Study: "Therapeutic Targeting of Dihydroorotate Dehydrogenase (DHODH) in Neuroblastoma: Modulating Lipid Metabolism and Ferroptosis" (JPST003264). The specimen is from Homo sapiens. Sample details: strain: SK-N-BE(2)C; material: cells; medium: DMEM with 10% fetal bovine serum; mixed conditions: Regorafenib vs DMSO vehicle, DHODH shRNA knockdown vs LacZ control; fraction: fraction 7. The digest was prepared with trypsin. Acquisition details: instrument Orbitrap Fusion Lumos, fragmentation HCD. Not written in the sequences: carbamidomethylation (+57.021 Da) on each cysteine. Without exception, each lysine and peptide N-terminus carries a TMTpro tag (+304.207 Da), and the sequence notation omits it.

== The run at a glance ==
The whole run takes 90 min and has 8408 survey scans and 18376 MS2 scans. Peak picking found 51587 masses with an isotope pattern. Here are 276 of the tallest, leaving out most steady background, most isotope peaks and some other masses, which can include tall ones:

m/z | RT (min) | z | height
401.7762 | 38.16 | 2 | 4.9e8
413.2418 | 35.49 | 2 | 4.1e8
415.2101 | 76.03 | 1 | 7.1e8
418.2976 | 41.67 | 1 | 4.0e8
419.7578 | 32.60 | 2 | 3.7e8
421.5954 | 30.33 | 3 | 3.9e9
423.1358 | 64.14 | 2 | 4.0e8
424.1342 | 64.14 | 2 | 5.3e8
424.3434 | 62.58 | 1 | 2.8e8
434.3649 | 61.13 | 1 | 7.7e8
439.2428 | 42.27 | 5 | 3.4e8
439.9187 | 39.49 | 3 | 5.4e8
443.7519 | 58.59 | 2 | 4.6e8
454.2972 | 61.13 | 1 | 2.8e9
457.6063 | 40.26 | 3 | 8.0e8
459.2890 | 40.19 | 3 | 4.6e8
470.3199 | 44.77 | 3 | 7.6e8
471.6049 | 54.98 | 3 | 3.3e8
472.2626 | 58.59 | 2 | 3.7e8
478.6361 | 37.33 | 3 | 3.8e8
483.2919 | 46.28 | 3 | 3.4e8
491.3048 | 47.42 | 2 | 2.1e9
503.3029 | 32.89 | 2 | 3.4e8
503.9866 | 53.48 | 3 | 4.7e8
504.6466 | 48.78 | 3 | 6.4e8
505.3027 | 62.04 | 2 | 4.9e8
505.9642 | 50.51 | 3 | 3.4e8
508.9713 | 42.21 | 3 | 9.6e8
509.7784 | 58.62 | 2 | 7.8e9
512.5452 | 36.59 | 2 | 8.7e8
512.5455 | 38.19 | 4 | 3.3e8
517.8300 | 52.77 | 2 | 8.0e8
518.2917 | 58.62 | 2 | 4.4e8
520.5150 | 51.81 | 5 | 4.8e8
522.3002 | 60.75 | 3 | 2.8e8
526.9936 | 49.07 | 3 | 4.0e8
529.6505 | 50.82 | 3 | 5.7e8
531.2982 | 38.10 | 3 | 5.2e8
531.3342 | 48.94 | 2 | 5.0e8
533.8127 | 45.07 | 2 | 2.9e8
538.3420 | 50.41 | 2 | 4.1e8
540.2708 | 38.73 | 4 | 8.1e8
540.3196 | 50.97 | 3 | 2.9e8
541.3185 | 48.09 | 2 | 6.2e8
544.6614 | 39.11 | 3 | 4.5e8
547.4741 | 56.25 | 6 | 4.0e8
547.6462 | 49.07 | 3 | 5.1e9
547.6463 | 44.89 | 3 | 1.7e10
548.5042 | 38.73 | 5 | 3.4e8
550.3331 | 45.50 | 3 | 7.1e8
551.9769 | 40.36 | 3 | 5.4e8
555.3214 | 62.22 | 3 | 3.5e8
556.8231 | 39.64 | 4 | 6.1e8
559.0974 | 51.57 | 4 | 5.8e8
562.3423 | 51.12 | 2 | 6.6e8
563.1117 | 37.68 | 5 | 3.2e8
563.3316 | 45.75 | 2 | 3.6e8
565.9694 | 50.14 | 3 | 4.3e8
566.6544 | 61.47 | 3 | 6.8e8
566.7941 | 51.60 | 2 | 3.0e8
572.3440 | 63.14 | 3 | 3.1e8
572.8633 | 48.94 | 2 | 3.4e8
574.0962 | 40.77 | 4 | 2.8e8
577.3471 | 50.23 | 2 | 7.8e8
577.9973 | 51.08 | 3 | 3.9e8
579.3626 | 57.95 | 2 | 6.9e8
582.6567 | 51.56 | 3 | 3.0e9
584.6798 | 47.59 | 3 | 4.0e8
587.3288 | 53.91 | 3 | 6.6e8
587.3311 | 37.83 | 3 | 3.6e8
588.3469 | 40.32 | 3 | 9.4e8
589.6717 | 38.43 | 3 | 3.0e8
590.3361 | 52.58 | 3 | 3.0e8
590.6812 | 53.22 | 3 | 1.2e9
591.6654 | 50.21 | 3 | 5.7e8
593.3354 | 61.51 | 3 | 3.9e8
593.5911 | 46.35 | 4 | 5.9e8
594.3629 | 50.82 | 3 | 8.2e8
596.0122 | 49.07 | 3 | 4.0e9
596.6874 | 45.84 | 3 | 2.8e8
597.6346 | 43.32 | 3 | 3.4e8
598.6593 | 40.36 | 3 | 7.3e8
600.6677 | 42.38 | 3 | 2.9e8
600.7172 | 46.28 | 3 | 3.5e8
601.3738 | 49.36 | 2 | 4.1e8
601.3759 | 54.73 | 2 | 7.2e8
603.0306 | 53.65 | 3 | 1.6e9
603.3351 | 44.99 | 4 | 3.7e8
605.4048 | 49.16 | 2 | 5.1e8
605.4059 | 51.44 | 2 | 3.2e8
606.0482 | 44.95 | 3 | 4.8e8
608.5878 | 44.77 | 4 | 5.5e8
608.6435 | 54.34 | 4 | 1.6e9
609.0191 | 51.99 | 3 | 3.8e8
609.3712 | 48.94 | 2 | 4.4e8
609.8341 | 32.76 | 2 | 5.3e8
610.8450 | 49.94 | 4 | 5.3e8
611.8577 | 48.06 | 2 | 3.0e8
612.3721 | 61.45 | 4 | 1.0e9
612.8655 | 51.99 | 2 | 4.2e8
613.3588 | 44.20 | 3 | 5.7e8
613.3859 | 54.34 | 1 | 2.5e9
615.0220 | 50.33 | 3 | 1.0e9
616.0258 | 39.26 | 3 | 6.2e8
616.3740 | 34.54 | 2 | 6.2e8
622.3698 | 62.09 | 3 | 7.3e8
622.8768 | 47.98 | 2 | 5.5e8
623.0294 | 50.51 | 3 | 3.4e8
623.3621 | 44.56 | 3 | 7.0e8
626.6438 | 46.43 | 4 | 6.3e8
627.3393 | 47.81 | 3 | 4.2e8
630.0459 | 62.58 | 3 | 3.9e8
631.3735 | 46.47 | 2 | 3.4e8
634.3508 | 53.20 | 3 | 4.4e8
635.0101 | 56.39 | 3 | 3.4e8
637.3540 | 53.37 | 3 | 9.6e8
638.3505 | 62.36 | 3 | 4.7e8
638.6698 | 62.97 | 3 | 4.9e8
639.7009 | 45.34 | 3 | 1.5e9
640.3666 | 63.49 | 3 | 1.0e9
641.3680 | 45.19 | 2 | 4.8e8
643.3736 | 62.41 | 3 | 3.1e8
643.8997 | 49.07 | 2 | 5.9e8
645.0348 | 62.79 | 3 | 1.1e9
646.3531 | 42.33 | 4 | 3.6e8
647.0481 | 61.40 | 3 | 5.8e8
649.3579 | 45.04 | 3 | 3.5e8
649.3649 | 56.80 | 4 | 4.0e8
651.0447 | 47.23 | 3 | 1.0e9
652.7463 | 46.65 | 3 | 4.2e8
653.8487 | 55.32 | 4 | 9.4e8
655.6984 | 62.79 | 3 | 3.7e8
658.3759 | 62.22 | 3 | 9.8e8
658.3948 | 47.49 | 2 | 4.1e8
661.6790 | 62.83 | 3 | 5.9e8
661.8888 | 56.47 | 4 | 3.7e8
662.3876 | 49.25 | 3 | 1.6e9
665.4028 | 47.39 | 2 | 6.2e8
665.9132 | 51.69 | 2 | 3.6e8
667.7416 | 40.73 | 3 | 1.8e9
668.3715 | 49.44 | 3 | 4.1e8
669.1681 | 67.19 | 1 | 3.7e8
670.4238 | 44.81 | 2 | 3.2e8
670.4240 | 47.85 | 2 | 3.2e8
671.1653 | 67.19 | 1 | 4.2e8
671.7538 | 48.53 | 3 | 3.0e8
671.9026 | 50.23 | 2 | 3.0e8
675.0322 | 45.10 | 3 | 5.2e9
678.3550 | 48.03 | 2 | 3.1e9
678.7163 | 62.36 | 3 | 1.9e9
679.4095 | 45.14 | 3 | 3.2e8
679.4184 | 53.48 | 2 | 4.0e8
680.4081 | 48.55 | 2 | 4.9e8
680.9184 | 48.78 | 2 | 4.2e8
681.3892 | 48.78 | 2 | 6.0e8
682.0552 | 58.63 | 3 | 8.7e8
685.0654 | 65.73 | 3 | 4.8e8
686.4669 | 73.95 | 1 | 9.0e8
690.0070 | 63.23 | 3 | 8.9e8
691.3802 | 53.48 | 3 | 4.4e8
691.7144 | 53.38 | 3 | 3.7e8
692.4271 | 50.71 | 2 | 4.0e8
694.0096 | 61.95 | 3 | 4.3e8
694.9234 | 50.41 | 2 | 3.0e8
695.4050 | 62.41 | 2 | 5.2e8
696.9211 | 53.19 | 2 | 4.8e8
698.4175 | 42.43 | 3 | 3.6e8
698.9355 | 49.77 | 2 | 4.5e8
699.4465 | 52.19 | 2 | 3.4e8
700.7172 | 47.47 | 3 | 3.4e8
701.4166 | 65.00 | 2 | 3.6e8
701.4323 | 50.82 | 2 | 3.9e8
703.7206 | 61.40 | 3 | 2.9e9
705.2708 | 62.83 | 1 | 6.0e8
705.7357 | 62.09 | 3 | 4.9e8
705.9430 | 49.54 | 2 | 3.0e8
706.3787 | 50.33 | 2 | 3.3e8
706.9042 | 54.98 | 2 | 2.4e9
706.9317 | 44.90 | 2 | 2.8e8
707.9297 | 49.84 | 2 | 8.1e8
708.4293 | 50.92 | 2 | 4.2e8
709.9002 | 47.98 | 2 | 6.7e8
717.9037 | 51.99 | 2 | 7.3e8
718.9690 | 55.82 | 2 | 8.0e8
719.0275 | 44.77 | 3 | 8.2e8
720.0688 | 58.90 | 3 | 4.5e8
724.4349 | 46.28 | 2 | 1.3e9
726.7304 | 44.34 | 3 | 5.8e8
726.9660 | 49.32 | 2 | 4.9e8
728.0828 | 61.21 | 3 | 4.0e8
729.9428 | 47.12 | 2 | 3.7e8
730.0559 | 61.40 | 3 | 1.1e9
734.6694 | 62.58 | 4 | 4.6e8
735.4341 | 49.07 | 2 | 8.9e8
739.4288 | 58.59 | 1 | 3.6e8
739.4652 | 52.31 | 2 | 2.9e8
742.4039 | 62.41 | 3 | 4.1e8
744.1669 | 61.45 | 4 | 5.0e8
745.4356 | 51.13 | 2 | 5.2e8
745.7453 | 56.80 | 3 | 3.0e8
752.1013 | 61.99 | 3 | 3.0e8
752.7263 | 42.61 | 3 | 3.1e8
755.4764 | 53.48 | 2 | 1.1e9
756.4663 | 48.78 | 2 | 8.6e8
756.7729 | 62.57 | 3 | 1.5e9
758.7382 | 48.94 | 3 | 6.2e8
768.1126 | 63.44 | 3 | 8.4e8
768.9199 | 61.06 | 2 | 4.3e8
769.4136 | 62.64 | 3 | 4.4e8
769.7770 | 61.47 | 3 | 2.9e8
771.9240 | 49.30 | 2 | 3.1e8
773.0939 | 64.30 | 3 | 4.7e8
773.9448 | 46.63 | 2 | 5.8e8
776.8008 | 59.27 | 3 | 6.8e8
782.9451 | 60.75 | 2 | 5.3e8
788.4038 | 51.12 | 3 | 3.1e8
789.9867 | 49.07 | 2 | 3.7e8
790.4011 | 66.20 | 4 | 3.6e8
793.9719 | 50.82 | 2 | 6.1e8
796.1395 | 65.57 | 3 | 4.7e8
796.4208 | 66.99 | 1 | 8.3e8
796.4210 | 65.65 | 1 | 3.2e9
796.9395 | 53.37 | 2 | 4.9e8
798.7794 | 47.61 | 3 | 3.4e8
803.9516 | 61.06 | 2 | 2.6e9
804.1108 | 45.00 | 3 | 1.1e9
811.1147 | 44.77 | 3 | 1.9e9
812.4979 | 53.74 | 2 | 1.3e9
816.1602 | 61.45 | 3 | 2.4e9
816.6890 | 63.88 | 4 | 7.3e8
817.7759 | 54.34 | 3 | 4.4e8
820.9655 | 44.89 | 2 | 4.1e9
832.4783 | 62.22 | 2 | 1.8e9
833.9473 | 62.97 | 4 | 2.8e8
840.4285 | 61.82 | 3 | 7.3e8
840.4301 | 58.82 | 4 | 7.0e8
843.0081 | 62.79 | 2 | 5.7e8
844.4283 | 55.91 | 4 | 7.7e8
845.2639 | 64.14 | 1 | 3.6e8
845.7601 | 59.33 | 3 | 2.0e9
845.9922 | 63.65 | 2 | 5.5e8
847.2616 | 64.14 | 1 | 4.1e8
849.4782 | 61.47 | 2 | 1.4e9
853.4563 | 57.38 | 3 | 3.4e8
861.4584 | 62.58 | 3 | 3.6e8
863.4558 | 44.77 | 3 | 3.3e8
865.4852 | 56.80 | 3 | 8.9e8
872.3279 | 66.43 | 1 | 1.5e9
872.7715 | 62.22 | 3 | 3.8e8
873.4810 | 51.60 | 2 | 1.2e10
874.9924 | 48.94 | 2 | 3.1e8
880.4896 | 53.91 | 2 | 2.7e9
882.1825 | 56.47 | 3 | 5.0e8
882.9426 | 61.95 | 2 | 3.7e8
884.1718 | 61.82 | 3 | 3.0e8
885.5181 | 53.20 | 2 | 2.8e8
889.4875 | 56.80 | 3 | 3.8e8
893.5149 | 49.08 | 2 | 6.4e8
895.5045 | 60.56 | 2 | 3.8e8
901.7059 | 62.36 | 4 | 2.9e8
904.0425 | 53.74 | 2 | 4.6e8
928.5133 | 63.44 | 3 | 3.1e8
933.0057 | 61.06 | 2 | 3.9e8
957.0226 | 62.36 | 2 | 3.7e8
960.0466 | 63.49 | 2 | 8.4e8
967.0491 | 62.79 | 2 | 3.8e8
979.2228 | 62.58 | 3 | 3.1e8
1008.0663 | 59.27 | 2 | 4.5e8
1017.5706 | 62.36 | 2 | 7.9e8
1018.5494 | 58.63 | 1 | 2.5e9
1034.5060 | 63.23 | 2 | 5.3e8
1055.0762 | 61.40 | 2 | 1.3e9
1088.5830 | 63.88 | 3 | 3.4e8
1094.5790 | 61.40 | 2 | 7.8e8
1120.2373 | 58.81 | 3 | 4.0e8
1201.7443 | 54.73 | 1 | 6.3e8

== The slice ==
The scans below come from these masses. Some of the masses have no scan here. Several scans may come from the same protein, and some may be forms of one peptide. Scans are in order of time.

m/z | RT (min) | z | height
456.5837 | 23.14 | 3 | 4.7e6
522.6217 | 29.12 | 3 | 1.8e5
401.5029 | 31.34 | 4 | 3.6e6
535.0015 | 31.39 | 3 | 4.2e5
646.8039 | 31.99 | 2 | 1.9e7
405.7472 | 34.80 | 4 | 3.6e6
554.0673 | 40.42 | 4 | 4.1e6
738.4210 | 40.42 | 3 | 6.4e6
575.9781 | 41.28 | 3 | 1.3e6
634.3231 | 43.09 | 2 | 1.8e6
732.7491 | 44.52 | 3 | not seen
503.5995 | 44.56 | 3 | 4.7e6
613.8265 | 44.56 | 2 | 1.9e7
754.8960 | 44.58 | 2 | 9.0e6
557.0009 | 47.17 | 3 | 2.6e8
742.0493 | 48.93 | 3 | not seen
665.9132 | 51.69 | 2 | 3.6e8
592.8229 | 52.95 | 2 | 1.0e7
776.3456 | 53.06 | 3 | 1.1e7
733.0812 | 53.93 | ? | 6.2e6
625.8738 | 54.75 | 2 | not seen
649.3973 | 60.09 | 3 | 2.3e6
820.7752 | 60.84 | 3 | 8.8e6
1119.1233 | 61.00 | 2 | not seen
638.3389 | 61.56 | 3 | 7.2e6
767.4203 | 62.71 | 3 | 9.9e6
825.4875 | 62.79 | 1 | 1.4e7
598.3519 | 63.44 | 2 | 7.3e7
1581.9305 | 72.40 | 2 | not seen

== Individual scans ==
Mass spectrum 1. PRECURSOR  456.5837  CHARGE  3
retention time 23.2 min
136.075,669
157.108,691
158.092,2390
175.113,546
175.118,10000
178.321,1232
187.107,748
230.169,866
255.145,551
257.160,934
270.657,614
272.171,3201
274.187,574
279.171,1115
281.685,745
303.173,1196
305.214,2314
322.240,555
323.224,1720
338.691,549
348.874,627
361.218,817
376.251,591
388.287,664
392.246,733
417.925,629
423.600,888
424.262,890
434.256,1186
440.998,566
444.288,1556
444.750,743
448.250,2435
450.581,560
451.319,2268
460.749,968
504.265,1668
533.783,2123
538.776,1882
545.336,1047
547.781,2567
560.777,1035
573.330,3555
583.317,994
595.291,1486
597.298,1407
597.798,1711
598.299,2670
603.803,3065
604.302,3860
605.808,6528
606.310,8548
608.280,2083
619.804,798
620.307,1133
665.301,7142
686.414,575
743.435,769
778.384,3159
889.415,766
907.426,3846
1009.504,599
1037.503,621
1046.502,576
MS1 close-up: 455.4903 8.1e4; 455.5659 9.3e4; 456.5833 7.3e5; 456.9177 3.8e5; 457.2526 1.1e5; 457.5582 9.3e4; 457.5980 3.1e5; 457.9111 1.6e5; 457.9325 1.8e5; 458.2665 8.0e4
Assigned peaks:
ion	m/z
y1 +R	175.118
y2 +V	274.187
y3 +S	361.218
y4 +S	448.250
y5 +C	608.280
y6 +G	665.301
y7 +L	778.384
y8 +E	907.426
b5^2	460.749
b6^2 +S	504.265
b7^2 +S	547.781
y1-H2O	157.108
y1-NH3	158.092
y2-NH3	257.160
y8-H2O	889.415
b2-NH3	573.330
b3-NH3	686.414
b4-NH3	743.435
b7-H2O^2	538.776
prec-H2O^3	450.581
int(SV)	187.107
intact tag	305.214
Candidates, best first:
* RELGCSSVR	high
Source protein: Ketosamine-3-kinase (FN3KRP, Q9HA64)

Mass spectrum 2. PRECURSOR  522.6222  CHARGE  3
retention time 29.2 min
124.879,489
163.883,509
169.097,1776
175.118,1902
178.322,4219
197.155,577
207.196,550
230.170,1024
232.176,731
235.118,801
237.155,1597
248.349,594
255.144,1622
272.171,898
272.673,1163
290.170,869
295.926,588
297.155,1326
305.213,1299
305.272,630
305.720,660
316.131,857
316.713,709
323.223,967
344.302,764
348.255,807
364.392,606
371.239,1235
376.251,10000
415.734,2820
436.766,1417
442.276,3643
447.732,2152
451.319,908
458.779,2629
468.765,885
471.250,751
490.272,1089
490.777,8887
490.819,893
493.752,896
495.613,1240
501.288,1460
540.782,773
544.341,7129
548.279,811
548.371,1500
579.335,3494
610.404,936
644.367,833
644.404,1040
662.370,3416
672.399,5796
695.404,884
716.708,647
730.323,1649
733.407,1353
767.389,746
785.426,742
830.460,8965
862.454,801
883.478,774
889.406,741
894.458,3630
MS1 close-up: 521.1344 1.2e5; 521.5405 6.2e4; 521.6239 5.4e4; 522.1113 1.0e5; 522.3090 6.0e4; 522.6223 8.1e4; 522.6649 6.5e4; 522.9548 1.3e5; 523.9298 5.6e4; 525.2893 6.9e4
Assigned peaks:
ion	m/z
y1 +R	175.118
y2 +P	272.171
y3 +V	371.239
y4 +A	442.276
y5 +H	579.335
y5^2	290.170
y8 +PAM[Oxidation]	894.458
y8^2	447.732
b1 +A	376.251
b3 +PA	544.341
b4 +Q	672.399
y2-NH3	255.144
y6-CH4SO	662.370
y7-CH4SO	733.407
y8-CH4SO	830.460
y8-CH4SO^2	415.734
a1	348.255
a4	644.404
prec-CH4SO^3	501.288
int(PAQ)	297.155
int(PAM[Oxidation])	316.131
intact tag	305.213
Candidates, best first:
* APAQPAM[Oxidation]HAVPR	high
Source protein: F-box/LRR-repeat protein 18 (FBXL18, Q96ME1)

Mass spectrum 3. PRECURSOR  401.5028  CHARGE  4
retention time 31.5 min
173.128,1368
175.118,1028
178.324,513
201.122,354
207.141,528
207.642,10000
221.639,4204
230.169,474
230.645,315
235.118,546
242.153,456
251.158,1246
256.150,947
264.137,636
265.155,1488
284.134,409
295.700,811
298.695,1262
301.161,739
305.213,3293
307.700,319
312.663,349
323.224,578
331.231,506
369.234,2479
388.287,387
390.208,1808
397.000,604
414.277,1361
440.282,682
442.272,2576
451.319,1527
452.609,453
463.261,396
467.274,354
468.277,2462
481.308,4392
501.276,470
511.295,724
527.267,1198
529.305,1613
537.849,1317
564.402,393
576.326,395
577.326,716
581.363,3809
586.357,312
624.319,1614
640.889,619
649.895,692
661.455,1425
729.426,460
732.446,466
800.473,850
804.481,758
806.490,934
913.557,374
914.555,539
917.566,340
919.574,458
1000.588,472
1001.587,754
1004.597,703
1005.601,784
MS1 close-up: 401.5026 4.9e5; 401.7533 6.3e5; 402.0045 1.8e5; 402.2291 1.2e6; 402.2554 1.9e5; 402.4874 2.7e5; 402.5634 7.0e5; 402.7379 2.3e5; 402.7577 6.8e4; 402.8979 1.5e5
Assigned peaks:
ion	m/z
y1 +K	451.319
y2 +L	564.402
y3 +P	661.455
y3^2	331.231
y6^2 +SGR	481.308
y7^2 +L	537.849
y8^2 +S	581.363
b1 +H	442.272
b1^2	221.639
b2 +S	529.305
b2^2	265.155
b4 +LS	729.426
b2-H2O	511.295
b2-H2O^2	256.150
b6-NH3^2	463.261
a1	414.277
prec-H2O^4	397.000
int(SGR)	301.161
intact tag	305.213
Candidates, best first:
* HSLSGRPLK	high
Source protein: Heterogeneous nuclear ribonucleoprotein M (HNRNPM, P52272)

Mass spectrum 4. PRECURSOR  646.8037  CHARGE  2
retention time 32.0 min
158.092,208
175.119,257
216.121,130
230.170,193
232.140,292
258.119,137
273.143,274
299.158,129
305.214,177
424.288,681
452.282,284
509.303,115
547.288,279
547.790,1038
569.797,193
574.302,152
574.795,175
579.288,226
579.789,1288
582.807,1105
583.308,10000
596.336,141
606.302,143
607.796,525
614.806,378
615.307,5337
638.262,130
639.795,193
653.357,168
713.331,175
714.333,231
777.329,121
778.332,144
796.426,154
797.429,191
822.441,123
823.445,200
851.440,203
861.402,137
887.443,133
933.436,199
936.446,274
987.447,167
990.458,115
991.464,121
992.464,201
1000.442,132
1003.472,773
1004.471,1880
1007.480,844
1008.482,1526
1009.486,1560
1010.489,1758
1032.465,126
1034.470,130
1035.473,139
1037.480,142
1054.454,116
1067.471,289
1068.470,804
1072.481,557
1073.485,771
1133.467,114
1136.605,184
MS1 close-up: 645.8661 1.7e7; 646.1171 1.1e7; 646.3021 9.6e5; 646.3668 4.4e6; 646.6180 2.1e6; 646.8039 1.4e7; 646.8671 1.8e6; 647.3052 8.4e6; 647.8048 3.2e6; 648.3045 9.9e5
Assigned peaks:
ion	m/z
y1 +R	175.119
y2 +G	232.140
b1 +F	452.282
b2 +G	509.303
b3 +S	596.336
b4 +G	653.357
y1-NH3	158.092
y8-CH4SO	777.329
a1	424.288
prec-CH4SO^2	614.806
intact tag	305.214
Candidates, best first:
* FGSGM[Oxidation]NM[Oxidation]GR	fairly high
Source protein: Heterogeneous nuclear ribonucleoprotein M (HNRNPM, P52272)

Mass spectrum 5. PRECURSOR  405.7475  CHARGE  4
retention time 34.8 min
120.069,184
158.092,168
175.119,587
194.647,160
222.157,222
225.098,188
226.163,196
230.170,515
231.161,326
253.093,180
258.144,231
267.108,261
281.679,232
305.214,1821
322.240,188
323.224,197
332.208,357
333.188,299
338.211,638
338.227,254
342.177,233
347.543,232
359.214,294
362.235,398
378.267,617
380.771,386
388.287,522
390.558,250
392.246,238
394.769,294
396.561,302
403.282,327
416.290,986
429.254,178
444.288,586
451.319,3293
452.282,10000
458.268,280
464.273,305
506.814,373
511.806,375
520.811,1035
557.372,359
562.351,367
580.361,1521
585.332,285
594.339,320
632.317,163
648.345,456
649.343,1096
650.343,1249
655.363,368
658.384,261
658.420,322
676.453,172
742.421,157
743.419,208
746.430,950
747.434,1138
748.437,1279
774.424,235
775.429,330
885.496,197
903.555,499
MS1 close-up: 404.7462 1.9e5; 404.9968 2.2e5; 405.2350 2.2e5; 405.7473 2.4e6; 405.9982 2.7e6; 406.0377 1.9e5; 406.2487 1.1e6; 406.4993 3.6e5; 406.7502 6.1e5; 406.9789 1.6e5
Assigned peaks:
ion	m/z
y1 +K	451.319
y1^2	226.163
y2 +E	580.361
y3^2 +H	359.214
b1^2 +R	231.161
b3^2 +LT	338.227
b4^2 +L	394.769
b5 +D	903.555
b5^2	452.282
b6^2 +H	520.811
b6^3	347.543
b7^2 +E	585.332
b7^3	390.558
y2-H2O	562.351
y2-H2O^2	281.679
b2-NH3	557.372
b3-NH3	658.420
b6-H2O^2	511.806
int(DH-CO)	225.098
int(DH)	253.093
int(HE)	267.108
intact tag	305.214
Candidates, best first:
* RLTLDHEK	high
Source protein: U3 small nucleolar ribonucleoprotein protein MPP10 (MPHOSPH10, O00566)

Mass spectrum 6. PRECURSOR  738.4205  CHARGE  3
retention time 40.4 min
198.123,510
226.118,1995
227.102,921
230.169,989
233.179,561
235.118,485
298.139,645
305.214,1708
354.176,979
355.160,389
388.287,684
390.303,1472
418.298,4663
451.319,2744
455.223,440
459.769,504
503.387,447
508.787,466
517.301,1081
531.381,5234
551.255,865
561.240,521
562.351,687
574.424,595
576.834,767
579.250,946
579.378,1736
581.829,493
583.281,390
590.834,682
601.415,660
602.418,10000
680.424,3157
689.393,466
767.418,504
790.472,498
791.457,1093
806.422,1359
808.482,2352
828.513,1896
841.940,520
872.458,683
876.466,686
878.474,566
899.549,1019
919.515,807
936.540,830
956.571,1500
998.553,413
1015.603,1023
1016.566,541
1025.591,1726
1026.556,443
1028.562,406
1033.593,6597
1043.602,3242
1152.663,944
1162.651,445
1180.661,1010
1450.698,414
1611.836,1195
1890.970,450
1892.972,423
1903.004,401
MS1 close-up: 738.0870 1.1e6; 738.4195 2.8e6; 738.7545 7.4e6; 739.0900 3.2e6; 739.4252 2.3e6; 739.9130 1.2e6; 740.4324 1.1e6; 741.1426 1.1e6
Assigned peaks:
ion	m/z
y1 +K	451.319
y2 +Q	579.378
y3 +T	680.424
y4 +Q	808.482
y5 +Q	936.540
y6 +P	1033.593
y6^2	517.301
y12	1611.836
y12^2	806.422
y13^2 +A	841.940
b1 +L	418.298
b2 +L	531.381
b3 +A	602.418
b5 +PE	828.513
b6 +A	899.549
b7 +G	956.571
b8 +S	1043.602
b9 +H	1180.661
b9^2	590.834
b12^2 +PQQ	767.418
y2-NH3	562.351
y4-H2O	790.472
y4-NH3	791.457
y5-NH3	919.515
y5-H2O^2	459.769
y6-NH3	1016.566
y6-NH3^2	508.787
b8-H2O	1025.591
b9-H2O	1162.651
b9-H2O^2	581.829
a1	390.303
a2	503.387
a3	574.424
a8	1015.603
a9	1152.663
int(PQ-CO)	198.123
int(PQ)	226.118
int(PE)	227.102
int(HP)	235.118
int(APE)	298.139
int(PQQ)	354.176
int(PEAG)	355.160
int(PQQT)	455.223
int(PEAGSH)	579.250
int(PQQTQ)	583.281
intact tag	305.214
Candidates, best first:
* LLAPEAGSHPQQTQK	high
Source protein: Torsin-1A-interacting protein 2 (TOR1AIP2, Q8NFQ8)

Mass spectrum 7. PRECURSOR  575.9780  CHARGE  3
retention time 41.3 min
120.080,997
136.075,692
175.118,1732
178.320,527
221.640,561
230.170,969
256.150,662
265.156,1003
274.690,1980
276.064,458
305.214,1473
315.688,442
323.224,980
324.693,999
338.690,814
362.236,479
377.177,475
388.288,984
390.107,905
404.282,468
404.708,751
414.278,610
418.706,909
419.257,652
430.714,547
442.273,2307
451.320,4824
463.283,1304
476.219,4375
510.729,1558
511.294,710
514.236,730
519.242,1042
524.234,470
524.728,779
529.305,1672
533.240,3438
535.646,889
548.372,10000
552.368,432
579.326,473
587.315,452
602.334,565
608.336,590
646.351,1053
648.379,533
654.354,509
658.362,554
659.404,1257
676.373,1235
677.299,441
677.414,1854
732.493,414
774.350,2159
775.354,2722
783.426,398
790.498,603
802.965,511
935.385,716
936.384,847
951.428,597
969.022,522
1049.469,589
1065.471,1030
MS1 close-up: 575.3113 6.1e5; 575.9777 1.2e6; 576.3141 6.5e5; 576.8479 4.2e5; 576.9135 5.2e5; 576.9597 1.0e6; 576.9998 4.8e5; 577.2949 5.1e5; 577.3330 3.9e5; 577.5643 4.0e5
Assigned peaks:
ion	m/z
y1 +K	451.320
y2 +P	548.372
y2^2	274.690
b1 +H	442.273
b1^2	221.640
b2 +S	529.305
b2^2	265.156
b3 +F	676.373
b3^2	338.690
b4^2 +C	418.706
b5 +D	951.428
b5^2	476.219
b6 +N	1065.471
b6^2	533.240
b2-H2O	511.294
b2-H2O^2	256.150
b3-H2O	658.362
b6-H2O^2	524.234
b6-NH3^2	524.728
a1	414.278
a3	648.379
int(CD)	276.064
int(CDN)	390.107
F immonium	120.080
intact tag	305.214
Candidates, best first:
* HSFCDNLPK	high
Source protein: Zinc finger protein 462 (ZNF462, Q96JM2)
Probably mixed in: GTLTLCPYHSDR, charge 3, m/z 575.30; its peaks: y1 175.118, y3 377.177, b2 463.283, y4 514.236, y5 677.299, b4 677.414, y6 774.350, b5 790.498

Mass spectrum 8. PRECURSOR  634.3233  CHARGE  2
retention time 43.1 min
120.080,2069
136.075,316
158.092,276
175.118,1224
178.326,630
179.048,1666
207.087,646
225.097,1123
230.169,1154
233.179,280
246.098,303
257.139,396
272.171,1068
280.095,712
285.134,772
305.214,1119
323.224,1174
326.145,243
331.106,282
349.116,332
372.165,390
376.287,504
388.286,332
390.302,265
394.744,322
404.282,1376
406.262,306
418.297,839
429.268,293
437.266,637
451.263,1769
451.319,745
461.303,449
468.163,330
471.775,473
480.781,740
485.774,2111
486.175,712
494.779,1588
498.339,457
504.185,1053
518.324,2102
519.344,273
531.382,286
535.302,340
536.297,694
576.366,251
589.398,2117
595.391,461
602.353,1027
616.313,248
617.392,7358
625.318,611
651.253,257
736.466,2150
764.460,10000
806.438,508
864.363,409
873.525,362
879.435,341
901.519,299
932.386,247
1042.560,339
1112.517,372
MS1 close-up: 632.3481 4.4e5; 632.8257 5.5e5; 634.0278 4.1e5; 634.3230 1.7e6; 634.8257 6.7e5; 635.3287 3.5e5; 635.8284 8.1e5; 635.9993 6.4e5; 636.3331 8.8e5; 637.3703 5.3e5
Assigned peaks:
ion	m/z
y1 +C	179.048
y2 +T	280.095
y4 +HS	504.185
y5 +F	651.253
y8 +GGV	864.363
b1 +V	404.282
b2 +G	461.303
b3 +G	518.324
b4 +V	617.392
b5 +F	764.460
b6 +H	901.519
b6^2	451.263
b7^2 +S	494.779
y3-H2O	349.116
y4-H2O	486.175
b7-H2O^2	485.774
b8-H2O^2	536.297
a1	376.287
a4	589.398
a5	736.466
a6	873.525
prec-H2O^2	625.318
int(HS-H2O)	207.087
int(HS)	225.097
int(FH-CO)	257.139
int(FH)	285.134
int(HST)	326.145
int(FHS)	372.165
F immonium	120.080
intact tag	305.214
Candidates, best first:
* VGGVFHSTC	high
Source protein: Mth938 domain-containing protein (AAMDC, Q9H7C9)

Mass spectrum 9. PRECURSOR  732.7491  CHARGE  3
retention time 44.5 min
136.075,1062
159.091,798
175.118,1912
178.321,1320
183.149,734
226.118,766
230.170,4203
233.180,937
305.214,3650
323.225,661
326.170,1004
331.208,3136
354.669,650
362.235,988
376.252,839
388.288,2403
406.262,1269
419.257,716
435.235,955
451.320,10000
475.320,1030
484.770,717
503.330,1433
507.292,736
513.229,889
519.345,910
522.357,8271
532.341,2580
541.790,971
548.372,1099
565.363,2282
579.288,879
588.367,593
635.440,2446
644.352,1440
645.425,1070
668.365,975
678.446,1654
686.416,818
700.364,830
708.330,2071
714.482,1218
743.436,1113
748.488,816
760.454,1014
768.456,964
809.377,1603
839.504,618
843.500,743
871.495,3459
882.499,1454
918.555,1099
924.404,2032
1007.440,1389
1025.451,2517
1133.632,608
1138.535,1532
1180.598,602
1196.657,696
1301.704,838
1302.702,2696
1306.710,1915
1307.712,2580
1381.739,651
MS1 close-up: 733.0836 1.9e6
Assigned peaks:
ion	m/z
y1 +K	451.320
y2 +N	565.363
y3 +L	678.446
b1 +G	362.235
b2 +L	475.320
b3 +G	532.341
b5 +PG	686.416
b6 +G	743.436
b7 +Q	871.495
b10 +PID	1196.657
b12 +AN	1381.739
a7	843.500
int(PID)	326.170
intact tag	305.214
Candidates, best first:
* GLGPGGQPIDANHLNK	high
Source protein: Heterogeneous nuclear ribonucleoprotein M (HNRNPM, P52272)

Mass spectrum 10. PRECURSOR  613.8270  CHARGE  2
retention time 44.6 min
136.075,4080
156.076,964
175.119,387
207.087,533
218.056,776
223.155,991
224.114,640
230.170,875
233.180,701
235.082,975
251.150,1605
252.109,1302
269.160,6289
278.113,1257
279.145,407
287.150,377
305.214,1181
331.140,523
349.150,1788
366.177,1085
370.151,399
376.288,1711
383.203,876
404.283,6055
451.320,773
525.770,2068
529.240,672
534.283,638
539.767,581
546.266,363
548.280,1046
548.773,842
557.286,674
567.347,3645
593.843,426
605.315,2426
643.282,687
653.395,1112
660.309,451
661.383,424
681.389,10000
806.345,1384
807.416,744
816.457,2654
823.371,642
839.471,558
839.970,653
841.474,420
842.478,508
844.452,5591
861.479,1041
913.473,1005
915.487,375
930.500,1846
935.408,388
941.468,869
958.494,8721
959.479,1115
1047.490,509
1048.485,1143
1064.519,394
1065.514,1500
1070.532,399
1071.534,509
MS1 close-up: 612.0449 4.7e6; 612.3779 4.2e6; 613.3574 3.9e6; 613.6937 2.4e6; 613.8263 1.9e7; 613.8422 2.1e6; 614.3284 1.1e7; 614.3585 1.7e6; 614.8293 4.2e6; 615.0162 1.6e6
Assigned peaks:
ion	m/z
y2 +HL	269.160
y3 +N	383.203
y4 +Y	546.266
y5 +N	660.309
y6 +Y	823.371
b1 +V	404.283
b2 +Y	567.347
b3 +N	681.389
b4 +Y	844.452
b5 +N	958.494
b6^2 +H	548.280
y2-H2O	251.150
y3-NH3	366.177
y4-NH3	529.240
y5-NH3	643.282
y6-NH3	806.345
b5-NH3	941.468
b6-NH3^2	539.767
a1	376.288
a3	653.395
a4	816.457
a5	930.500
prec-NH3^2	605.315
int(NH-CO)	224.114
int(NH)	252.109
int(YN)	278.113
Y immonium	136.075
intact tag	305.214
Candidates, best first:
* VYNYNHL	high
Source protein: Large ribosomal subunit protein eL27 (RPL27, P61353)

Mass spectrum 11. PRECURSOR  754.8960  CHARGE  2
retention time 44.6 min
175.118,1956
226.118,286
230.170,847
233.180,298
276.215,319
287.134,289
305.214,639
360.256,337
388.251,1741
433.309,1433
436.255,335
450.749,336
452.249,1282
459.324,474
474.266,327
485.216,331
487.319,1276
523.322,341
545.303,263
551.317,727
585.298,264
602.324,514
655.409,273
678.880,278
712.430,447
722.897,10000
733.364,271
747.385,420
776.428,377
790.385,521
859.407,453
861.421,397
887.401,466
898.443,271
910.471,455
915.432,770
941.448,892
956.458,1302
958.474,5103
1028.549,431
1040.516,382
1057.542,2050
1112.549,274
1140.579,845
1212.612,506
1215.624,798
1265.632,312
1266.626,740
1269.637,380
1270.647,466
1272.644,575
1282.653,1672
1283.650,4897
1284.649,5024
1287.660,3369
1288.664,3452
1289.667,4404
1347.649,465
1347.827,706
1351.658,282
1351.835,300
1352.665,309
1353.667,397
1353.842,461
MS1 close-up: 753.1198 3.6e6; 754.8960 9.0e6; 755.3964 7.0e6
Assigned peaks:
ion	m/z
y1 +R	175.118
y4 +GLE	474.266
y5 +A	545.303
y6 +G	602.324
y7 +M	733.364
y8 +G	790.385
y9 +A	861.421
y10 +P	958.474
y11 +V	1057.542
b1 +M[Oxidation]	452.249
b2 +V	551.317
b5 +PAG	776.428
y2-NH3	287.134
y6-NH3	585.298
y10-NH3	941.448
y11-NH3	1040.516
b2-CH4SO	487.319
b4-CH4SO	655.409
b5-CH4SO	712.430
b9-CH4SO	1028.549
a2	523.322
prec-CH4SO^2	722.897
int(PAG)	226.118
int(PAGMGA)	485.216
intact tag	305.214
Candidates, best first:
* M[Oxidation]VPAGMGAGLER	high
Source protein: Heterogeneous nuclear ribonucleoprotein M (HNRNPM, P52272)

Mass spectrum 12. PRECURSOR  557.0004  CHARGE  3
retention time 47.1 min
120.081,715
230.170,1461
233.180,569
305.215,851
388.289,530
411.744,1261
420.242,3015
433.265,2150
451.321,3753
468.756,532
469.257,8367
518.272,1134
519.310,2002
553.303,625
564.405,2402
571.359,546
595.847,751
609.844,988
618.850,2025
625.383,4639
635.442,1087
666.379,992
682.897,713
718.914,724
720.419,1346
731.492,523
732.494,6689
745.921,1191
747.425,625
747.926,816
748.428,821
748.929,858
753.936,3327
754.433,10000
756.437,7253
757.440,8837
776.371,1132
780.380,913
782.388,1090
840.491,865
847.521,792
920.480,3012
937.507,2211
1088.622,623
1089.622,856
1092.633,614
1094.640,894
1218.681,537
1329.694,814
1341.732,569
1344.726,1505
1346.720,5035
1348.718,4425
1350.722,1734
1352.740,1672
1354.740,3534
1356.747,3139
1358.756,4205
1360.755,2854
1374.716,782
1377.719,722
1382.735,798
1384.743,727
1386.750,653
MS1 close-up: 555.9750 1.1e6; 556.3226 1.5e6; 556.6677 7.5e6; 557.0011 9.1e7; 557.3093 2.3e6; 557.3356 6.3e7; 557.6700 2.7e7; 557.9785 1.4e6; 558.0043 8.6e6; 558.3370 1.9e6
Assigned peaks:
ion	m/z
y1 +K	451.321
y2 +L	564.405
y3 +A	635.442
y4 +P	732.494
y5 +D	847.521
y8^2 +VFR	625.383
b1 +D	420.242
b2 +V	519.310
b3 +F	666.379
b4^2 +R	411.744
b5 +D	937.507
b5^2	469.257
b7^2 +PA	553.303
b8 +L	1218.681
b8^2	609.844
b5-NH3	920.480
int(VFRD)	518.272
F immonium	120.081
intact tag	305.215
Candidates, best first:
* DVFRDPALK	high
Source protein: Large ribosomal subunit protein eL27 (RPL27, P61353)

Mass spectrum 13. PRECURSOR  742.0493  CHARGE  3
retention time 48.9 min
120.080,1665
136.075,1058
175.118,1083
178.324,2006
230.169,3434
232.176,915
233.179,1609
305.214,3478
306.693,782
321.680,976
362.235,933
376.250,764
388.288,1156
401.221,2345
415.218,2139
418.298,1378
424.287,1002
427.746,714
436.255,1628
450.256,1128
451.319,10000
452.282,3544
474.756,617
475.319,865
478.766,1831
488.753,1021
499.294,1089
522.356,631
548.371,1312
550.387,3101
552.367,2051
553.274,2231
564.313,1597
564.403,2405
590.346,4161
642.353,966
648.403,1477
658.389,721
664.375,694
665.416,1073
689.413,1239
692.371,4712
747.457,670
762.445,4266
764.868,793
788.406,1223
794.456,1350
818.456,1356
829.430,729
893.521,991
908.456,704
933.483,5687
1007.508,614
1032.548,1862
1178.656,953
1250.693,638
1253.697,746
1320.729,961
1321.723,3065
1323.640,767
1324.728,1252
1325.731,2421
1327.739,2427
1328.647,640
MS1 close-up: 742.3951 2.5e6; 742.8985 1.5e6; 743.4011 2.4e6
Assigned peaks:
ion	m/z
y1 +K	451.319
y2 +T	552.367
b1 +M	436.255
b2 +Q	564.313
b3 +Q	692.371
b4 +H	829.430
b4^2	415.218
b5^2 +F	488.753
b6^2 +E	553.274
a3	664.375
F immonium	120.080
Y immonium	136.075
intact tag	305.214
Candidates, best first:
* MQQHFEFEYQTK	high
Source protein: Asparagine synthetase [glutamine-hydrolyzing] (ASNS, P08243)

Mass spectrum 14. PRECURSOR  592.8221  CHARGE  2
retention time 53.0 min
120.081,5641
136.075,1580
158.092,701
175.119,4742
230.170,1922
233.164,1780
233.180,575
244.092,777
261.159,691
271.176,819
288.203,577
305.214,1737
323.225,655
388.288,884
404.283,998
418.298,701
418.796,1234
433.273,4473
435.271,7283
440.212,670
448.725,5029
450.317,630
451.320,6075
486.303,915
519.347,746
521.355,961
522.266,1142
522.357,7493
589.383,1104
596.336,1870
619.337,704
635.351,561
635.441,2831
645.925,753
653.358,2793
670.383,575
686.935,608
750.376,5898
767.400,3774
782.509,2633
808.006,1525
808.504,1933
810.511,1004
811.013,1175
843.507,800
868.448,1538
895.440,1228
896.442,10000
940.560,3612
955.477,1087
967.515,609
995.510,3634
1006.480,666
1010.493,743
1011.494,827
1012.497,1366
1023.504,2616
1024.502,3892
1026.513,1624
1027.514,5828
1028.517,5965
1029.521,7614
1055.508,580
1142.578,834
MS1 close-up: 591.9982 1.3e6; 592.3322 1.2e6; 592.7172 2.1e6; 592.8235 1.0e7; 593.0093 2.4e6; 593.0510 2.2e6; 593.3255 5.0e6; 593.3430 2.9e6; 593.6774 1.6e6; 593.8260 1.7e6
Assigned peaks:
ion	m/z
y1 +R	175.119
y2 +L	288.203
y3 +F	435.271
b2 +GC	522.266
b3 +L	635.351
b4 +D	750.376
y1-NH3	158.092
y2-NH3	271.176
F immonium	120.081
intact tag	305.214
Candidates, best first:
* GCLDFLR	high
Source protein: Threonine--tRNA ligase 1, cytoplasmic (TARS1, P26639)
Probably mixed in: QYGNEVFLAK, charge 3, m/z 593.01; its peaks: y1 451.320, y2 522.357, b2 596.336, y3 635.441, b3 653.358, b4 767.400, y4 782.509, b5 896.442, b6 995.510, b7 1142.578

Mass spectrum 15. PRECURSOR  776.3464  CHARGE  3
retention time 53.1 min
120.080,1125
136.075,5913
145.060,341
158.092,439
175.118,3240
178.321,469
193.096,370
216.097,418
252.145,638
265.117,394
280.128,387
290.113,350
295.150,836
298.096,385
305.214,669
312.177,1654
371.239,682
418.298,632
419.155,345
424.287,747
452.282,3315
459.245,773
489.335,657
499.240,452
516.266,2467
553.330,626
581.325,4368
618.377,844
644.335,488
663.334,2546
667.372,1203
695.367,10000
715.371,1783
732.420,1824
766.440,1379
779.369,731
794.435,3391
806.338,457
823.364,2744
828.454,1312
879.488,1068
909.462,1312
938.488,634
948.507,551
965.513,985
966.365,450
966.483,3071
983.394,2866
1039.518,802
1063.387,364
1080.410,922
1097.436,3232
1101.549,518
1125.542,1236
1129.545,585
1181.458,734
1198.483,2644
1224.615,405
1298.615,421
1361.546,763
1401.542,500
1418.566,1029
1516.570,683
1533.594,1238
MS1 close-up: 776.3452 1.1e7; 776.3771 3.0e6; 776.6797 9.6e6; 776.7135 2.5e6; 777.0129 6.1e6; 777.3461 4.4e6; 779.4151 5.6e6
Assigned peaks:
ion	m/z
y1 +R	175.118
y2 +H	312.177
y3 +F	459.245
y4 +G	516.266
y5 +F	663.334
y6 +C	823.364
y7 +C	983.394
y8 +N	1097.436
y9 +T	1198.483
y10 +Y	1361.546
y11 +G	1418.566
y12 +N[Deamidated]	1533.594
b1 +F	452.282
b2 +E	581.325
b3 +N	695.367
b4 +V	794.435
b5 +N[Deamidated]	909.462
b6 +G	966.483
b7 +Y	1129.545
y1-NH3	158.092
y2-NH3	295.150
y4-NH3	499.240
y6-NH3	806.338
y7-NH3	966.365
y8-NH3	1080.410
y9-NH3	1181.458
y11-NH3	1401.542
y12-NH3	1516.570
a1	424.287
a2	553.330
a3	667.372
a4	766.440
a6	938.488
a7	1101.549
int(TN)	216.097
int(YT)	265.117
F immonium	120.080
Y immonium	136.075
intact tag	305.214
Candidates, best first:
* FENVN[Deamidated]GYTNCCFGFHR	high
Source protein: Asparagine synthetase [glutamine-hydrolyzing] (ASNS, P08243)

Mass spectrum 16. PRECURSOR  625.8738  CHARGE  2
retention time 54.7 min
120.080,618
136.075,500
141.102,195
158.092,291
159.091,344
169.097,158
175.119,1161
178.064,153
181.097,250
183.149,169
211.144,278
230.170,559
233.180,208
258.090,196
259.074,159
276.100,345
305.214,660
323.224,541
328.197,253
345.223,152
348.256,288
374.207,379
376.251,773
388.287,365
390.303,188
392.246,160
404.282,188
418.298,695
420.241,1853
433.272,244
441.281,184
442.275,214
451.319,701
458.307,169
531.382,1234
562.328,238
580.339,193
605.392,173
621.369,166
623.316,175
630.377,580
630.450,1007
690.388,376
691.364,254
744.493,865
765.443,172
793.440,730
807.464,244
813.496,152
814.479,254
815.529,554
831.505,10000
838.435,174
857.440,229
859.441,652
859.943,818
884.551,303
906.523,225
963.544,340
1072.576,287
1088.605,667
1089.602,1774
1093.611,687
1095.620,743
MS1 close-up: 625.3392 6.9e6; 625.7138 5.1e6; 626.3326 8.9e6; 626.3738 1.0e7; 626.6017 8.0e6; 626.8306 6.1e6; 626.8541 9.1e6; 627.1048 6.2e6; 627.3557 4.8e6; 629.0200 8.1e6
Assigned peaks:
ion	m/z
y1 +R	175.119
y3 +GL	345.223
y4 +I	458.307
y5 +Y	621.369
y7 +PL	831.505
b1 +D	420.241
b3 +PL	630.377
b4 +Y	793.440
b5 +I	906.523
b6 +G	963.544
y1-NH3	158.092
y3-NH3	328.197
y4-NH3	441.281
y7-NH3	814.479
a1	392.246
a4	765.443
int(PL-CO)	183.149
int(PL)	211.144
int(PLY)	374.207
Y immonium	136.075
intact tag	305.214
Candidates, best first:
* DPLYIGLR	high
Source protein: NADP-dependent malic enzyme (ME1, P48163)

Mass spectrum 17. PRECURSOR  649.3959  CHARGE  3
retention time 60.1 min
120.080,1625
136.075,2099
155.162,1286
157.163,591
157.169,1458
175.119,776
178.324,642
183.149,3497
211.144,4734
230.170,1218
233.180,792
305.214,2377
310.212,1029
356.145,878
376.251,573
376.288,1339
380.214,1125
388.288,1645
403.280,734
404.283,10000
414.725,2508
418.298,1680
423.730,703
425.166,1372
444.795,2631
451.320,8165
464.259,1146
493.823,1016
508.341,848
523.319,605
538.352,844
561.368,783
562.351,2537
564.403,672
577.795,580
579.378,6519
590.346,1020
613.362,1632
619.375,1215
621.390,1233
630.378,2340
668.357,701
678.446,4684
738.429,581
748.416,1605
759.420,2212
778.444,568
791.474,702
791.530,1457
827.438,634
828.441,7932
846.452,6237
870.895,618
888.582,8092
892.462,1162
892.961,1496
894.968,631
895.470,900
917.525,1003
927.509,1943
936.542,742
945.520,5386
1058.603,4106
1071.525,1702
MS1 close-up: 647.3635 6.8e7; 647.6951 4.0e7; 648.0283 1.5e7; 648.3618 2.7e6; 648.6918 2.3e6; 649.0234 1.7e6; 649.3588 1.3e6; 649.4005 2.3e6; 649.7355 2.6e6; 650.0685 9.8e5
Assigned peaks:
ion	m/z
y1 +K	451.320
y2 +Q	579.378
y3 +V	678.446
y4 +L	791.530
y5 +P	888.582
y5^2	444.795
b1 +V	404.283
b3 +PE	630.378
b4 +E	759.420
b5 +S	846.452
b6 +V	945.520
b7 +L	1058.603
y2-H2O	561.368
y2-NH3	562.351
b5-H2O	828.441
b6-H2O	927.509
a1	376.288
a6	917.525
int(LP-CO)	183.149
int(LP)	211.144
int(VLP)	310.212
int(PEE)	356.145
intact tag	305.214
Candidates, best first:
* VPEESVLPLVQK	high
Source protein: Apoptotic chromatin condensation inducer in the nucleus (ACIN1, Q9UKV3)

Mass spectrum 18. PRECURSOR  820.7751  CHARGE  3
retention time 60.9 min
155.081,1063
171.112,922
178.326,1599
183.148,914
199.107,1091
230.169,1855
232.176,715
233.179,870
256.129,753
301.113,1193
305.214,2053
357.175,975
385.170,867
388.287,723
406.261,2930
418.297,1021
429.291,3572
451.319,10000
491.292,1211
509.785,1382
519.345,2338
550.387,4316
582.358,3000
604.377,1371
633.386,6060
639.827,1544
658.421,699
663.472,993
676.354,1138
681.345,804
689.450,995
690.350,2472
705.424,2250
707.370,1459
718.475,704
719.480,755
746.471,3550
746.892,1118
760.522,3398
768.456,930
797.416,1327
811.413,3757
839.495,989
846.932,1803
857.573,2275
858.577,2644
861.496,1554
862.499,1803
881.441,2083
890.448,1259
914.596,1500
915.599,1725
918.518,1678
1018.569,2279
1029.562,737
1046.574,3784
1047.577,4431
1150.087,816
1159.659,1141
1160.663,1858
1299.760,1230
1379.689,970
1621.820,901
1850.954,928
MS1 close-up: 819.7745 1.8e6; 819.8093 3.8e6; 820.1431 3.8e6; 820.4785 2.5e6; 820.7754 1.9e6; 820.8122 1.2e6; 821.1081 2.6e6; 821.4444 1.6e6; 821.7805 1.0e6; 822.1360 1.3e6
Assigned peaks:
ion	m/z
y1 +K	451.319
y2 +M	582.358
y4 +SV	768.456
y5 +A	839.495
b1 +T	406.261
b2 +I	519.345
b6	1018.569
b6^2	509.785
b8^2 +ME	639.827
b9 +T	1379.689
b9^2	690.350
b10^2 +I	746.892
b11 +E	1621.820
b11^2	811.413
b12^2 +A	846.932
b13^2 +S	890.448
b3-NH3	658.421
b9-H2O^2	681.345
b13-H2O^2	881.441
intact tag	305.214
Candidates, best first:
* TIRPMDMETIEASVMK	high
Source protein: Pyruvate dehydrogenase E1 component subunit beta, mitochondrial (PDHB, P11177)

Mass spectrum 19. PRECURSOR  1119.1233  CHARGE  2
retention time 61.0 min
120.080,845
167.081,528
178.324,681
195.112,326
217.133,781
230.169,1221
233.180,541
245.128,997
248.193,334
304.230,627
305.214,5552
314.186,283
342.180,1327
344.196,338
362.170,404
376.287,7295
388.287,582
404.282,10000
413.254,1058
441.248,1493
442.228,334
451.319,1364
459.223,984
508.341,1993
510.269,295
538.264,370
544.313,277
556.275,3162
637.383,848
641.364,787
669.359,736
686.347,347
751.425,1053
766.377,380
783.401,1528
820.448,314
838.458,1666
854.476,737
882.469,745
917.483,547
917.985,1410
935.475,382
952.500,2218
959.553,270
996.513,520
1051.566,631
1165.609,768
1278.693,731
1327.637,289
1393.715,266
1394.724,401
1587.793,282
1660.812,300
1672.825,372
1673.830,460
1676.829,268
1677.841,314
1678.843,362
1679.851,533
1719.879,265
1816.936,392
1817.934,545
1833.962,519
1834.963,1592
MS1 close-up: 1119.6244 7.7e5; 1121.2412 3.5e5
Assigned peaks:
ion	m/z
y1 +K	451.319
y2 +G	508.341
y3 +E	637.383
y4 +N	751.425
y5 +S	838.458
y6 +N	952.500
y7 +V	1051.566
y8 +N	1165.609
y9 +L	1278.693
y10 +D	1393.715
y14	1833.962
y14^2	917.483
b1 +V	404.282
b6	959.553
y6-NH3	935.475
y13-NH3	1719.879
y14-NH3	1816.936
a1	376.287
int(PP)	195.112
int(PF-CO)	217.133
int(PF)	245.128
int(PPF)	342.180
int(PFV)	344.196
int(FVD)	362.170
int(PPFV)	441.248
int(VDLN)	442.228
int(PFVD)	459.223
int(PPFVD)	556.275
int(PPFVDL)	669.359
int(PFVDLN)	686.347
F immonium	120.080
intact tag	305.214
y10+i	1394.724
y14-NH3+i	1817.934
Candidates, best first:
* VPPFVDLNVNSNEGK	high
Source protein: ATP-dependent RNA helicase DDX18 (DDX18, Q9NVP1)

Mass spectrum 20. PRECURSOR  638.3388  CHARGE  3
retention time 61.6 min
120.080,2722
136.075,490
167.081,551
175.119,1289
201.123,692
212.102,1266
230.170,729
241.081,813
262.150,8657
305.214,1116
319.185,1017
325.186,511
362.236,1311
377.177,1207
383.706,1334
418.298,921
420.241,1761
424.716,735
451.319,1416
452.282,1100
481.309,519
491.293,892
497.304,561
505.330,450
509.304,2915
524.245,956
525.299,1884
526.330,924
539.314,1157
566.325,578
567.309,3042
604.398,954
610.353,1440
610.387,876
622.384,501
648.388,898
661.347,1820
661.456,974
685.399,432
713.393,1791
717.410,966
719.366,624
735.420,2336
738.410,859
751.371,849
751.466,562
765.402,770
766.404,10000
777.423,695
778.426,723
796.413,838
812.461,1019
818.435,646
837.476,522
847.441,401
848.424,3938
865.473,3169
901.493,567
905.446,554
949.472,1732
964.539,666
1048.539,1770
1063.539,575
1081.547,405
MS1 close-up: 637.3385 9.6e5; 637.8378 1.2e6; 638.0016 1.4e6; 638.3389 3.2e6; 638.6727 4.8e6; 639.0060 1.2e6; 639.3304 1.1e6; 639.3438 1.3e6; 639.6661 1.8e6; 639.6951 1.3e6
Assigned peaks:
ion	m/z
y1 +R	175.119
y2 +S	262.150
y3 +N[Deamidated]	377.177
y4 +F	524.245
y6 +NI	751.371
y7 +P	848.424
y7^2	424.716
y8 +T	949.472
y9 +V	1048.539
b1 +G	362.236
b2 +F	509.304
b4 +QE	766.404
b5 +V	865.473
b6 +V	964.539
b2-H2O	491.293
a2	481.309
a4	738.410
a5	837.476
int(VT)	201.123
int(PN)	212.102
int(PNI)	325.186
F immonium	120.080
intact tag	305.214
Candidates, best first:
* GFQEVVTPNIFN[Deamidated]SR	high
Source protein: Threonine--tRNA ligase 1, cytoplasmic (TARS1, P26639)

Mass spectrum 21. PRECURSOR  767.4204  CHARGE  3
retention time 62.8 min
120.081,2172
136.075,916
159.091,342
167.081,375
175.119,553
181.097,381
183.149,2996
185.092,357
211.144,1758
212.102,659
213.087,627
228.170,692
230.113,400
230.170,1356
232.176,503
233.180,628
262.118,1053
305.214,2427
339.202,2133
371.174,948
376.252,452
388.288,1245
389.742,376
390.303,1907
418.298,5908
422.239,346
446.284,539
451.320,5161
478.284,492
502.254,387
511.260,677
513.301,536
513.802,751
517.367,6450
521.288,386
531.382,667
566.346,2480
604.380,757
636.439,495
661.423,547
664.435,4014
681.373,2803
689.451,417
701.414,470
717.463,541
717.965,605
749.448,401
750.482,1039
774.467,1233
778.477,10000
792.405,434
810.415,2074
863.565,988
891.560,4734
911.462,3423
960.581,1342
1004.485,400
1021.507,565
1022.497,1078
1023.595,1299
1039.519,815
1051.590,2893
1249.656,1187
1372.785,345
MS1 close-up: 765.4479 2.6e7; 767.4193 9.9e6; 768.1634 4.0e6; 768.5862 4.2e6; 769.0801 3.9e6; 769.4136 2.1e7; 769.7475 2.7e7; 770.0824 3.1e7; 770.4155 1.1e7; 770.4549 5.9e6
Assigned peaks:
ion	m/z
y1 +K	451.320
y2 +D	566.346
y3 +D	681.373
y4 +E	810.415
y5 +T	911.462
y6 +Q	1039.519
y8 +PL	1249.656
b1 +I	418.298
b2 +V	517.367
b3 +F	664.435
b4 +N	778.477
b5 +L	891.560
b6 +C	1051.590
y4-H2O	792.405
y6-H2O	1021.507
y6-NH3	1022.497
y6-H2O^2	511.260
a1	390.303
a3	636.439
a4	750.482
a5	863.565
a6	1023.595
int(PL-CO)	183.149
int(PL)	211.144
int(QT-H2O)	212.102
int(QT)	230.113
int(FN)	262.118
int(PLQ)	339.202
int(LCP)	371.174
F immonium	120.081
intact tag	305.214
Candidates, best first:
* IVFNLCPLQTEDDK	high
Source protein: Gem-associated protein 5 (GEMIN5, Q8TEQ6)

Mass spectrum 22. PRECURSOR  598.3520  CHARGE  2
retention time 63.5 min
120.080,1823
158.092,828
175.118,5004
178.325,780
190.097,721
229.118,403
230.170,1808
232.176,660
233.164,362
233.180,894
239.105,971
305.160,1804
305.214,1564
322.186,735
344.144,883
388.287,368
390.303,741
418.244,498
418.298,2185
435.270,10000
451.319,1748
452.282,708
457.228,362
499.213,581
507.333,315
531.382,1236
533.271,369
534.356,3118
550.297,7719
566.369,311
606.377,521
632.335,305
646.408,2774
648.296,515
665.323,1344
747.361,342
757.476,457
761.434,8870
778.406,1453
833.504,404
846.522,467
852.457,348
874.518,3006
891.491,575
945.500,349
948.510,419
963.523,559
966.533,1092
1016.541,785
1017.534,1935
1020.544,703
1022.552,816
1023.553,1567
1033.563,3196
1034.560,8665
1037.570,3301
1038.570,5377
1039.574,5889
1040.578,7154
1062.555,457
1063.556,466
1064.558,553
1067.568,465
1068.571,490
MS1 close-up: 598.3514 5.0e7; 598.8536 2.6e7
Assigned peaks:
ion	m/z
y1 +R	175.118
y2 +F	322.186
y3 +L	435.270
y4 +D	550.297
y5 +D	665.323
y6 +L	778.406
b1 +L	418.298
b2 +L	531.382
b3 +D	646.408
b4 +D	761.434
b5 +L	874.518
y1-NH3	158.092
y2-NH3	305.160
y3-NH3	418.244
y4-NH3	533.271
y5-NH3	648.296
a1	390.303
a5	846.522
int(LD)	229.118
int(LDD)	344.144
int(LDDL)	457.228
F immonium	120.080
intact tag	305.214
Candidates, best first:
* LLDDLFR	high
Source protein: Apoptotic chromatin condensation inducer in the nucleus (ACIN1, Q9UKV3)

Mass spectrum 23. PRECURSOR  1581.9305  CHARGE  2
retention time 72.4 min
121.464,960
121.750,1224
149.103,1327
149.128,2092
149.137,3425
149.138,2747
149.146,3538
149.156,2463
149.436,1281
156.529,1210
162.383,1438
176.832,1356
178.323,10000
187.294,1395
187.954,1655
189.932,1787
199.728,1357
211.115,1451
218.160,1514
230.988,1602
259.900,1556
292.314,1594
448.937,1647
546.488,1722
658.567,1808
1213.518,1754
Assigned peaks: none made
Candidates, best first: not identified

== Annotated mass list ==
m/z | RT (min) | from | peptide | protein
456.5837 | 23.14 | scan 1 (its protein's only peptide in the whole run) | RELGCSSVR | FN3KRP (rests on one peptide)
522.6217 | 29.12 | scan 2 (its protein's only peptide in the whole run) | APAQPAM[Oxidation]HAVPR | FBXL18 (rests on one peptide)
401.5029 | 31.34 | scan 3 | HSLSGRPLK | HNRNPM
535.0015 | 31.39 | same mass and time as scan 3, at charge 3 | HSLSGRPLK | HNRNPM
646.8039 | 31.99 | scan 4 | FGSGM[Oxidation]NM[Oxidation]GR | HNRNPM
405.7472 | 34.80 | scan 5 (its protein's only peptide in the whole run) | RLTLDHEK | MPHOSPH10 (rests on one peptide)
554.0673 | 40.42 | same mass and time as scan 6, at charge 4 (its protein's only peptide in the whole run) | LLAPEAGSHPQQTQK | TOR1AIP2 (rests on one peptide)
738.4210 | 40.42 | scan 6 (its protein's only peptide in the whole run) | LLAPEAGSHPQQTQK | TOR1AIP2 (rests on one peptide)
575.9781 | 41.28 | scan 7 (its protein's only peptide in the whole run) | HSFCDNLPK | ZNF462 (rests on one peptide)
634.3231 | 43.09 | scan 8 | VGGVFHSTC | AAMDC
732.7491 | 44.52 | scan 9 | GLGPGGQPIDANHLNK | HNRNPM
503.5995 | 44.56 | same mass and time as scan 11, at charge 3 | M[Oxidation]VPAGMGAGLER | HNRNPM
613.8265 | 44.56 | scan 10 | VYNYNHL | RPL27
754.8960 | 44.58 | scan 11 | M[Oxidation]VPAGMGAGLER | HNRNPM
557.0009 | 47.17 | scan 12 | DVFRDPALK | RPL27
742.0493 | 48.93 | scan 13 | MQQHFEFEYQTK | ASNS
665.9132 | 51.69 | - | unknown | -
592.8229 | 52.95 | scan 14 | GCLDFLR | TARS1
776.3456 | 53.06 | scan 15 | FENVN[Deamidated]GYTNCCFGFHR | ASNS
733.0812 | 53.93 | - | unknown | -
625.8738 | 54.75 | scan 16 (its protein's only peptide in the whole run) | DPLYIGLR | ME1 (rests on one peptide)
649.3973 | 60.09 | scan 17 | VPEESVLPLVQK | ACIN1
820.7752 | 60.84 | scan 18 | TIRPMDMETIEASVMK | PDHB
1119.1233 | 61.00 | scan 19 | VPPFVDLNVNSNEGK | DDX18
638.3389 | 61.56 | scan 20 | GFQEVVTPNIFN[Deamidated]SR | TARS1
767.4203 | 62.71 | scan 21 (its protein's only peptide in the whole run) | IVFNLCPLQTEDDK | GEMIN5 (rests on one peptide)
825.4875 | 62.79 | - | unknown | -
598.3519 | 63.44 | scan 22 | LLDDLFR | ACIN1
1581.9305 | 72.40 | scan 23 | unknown | -

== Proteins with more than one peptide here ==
- Scans 3, 4, 9 and 11: 4 peptides of Heterogeneous nuclear ribonucleoprotein M (HNRNPM, P52272). These scans cover residues 135-143, 307-322, 363-371 and 532-543 of its 730 residues.
- Scans 10 and 12: 2 peptides of Large ribosomal subunit protein eL27 (RPL27, P61353). These scans cover residues 74-80 and 99-107 of its 136 residues.
- Scans 13 and 15: 2 peptides of Asparagine synthetase [glutamine-hydrolyzing] (ASNS, P08243). These scans cover residues 34-49 and 84-95 of its 561 residues.
- Scans 14 and 20: 2 peptides of Threonine--tRNA ligase 1, cytoplasmic (TARS1, P26639). These scans cover residues 368-381 and 478-484 of its 723 residues.
- Scans 17 and 22: 2 peptides of Apoptotic chromatin condensation inducer in the nucleus (ACIN1, Q9UKV3). These scans cover residues 495-506 and 1210-1216 of its 1341 residues.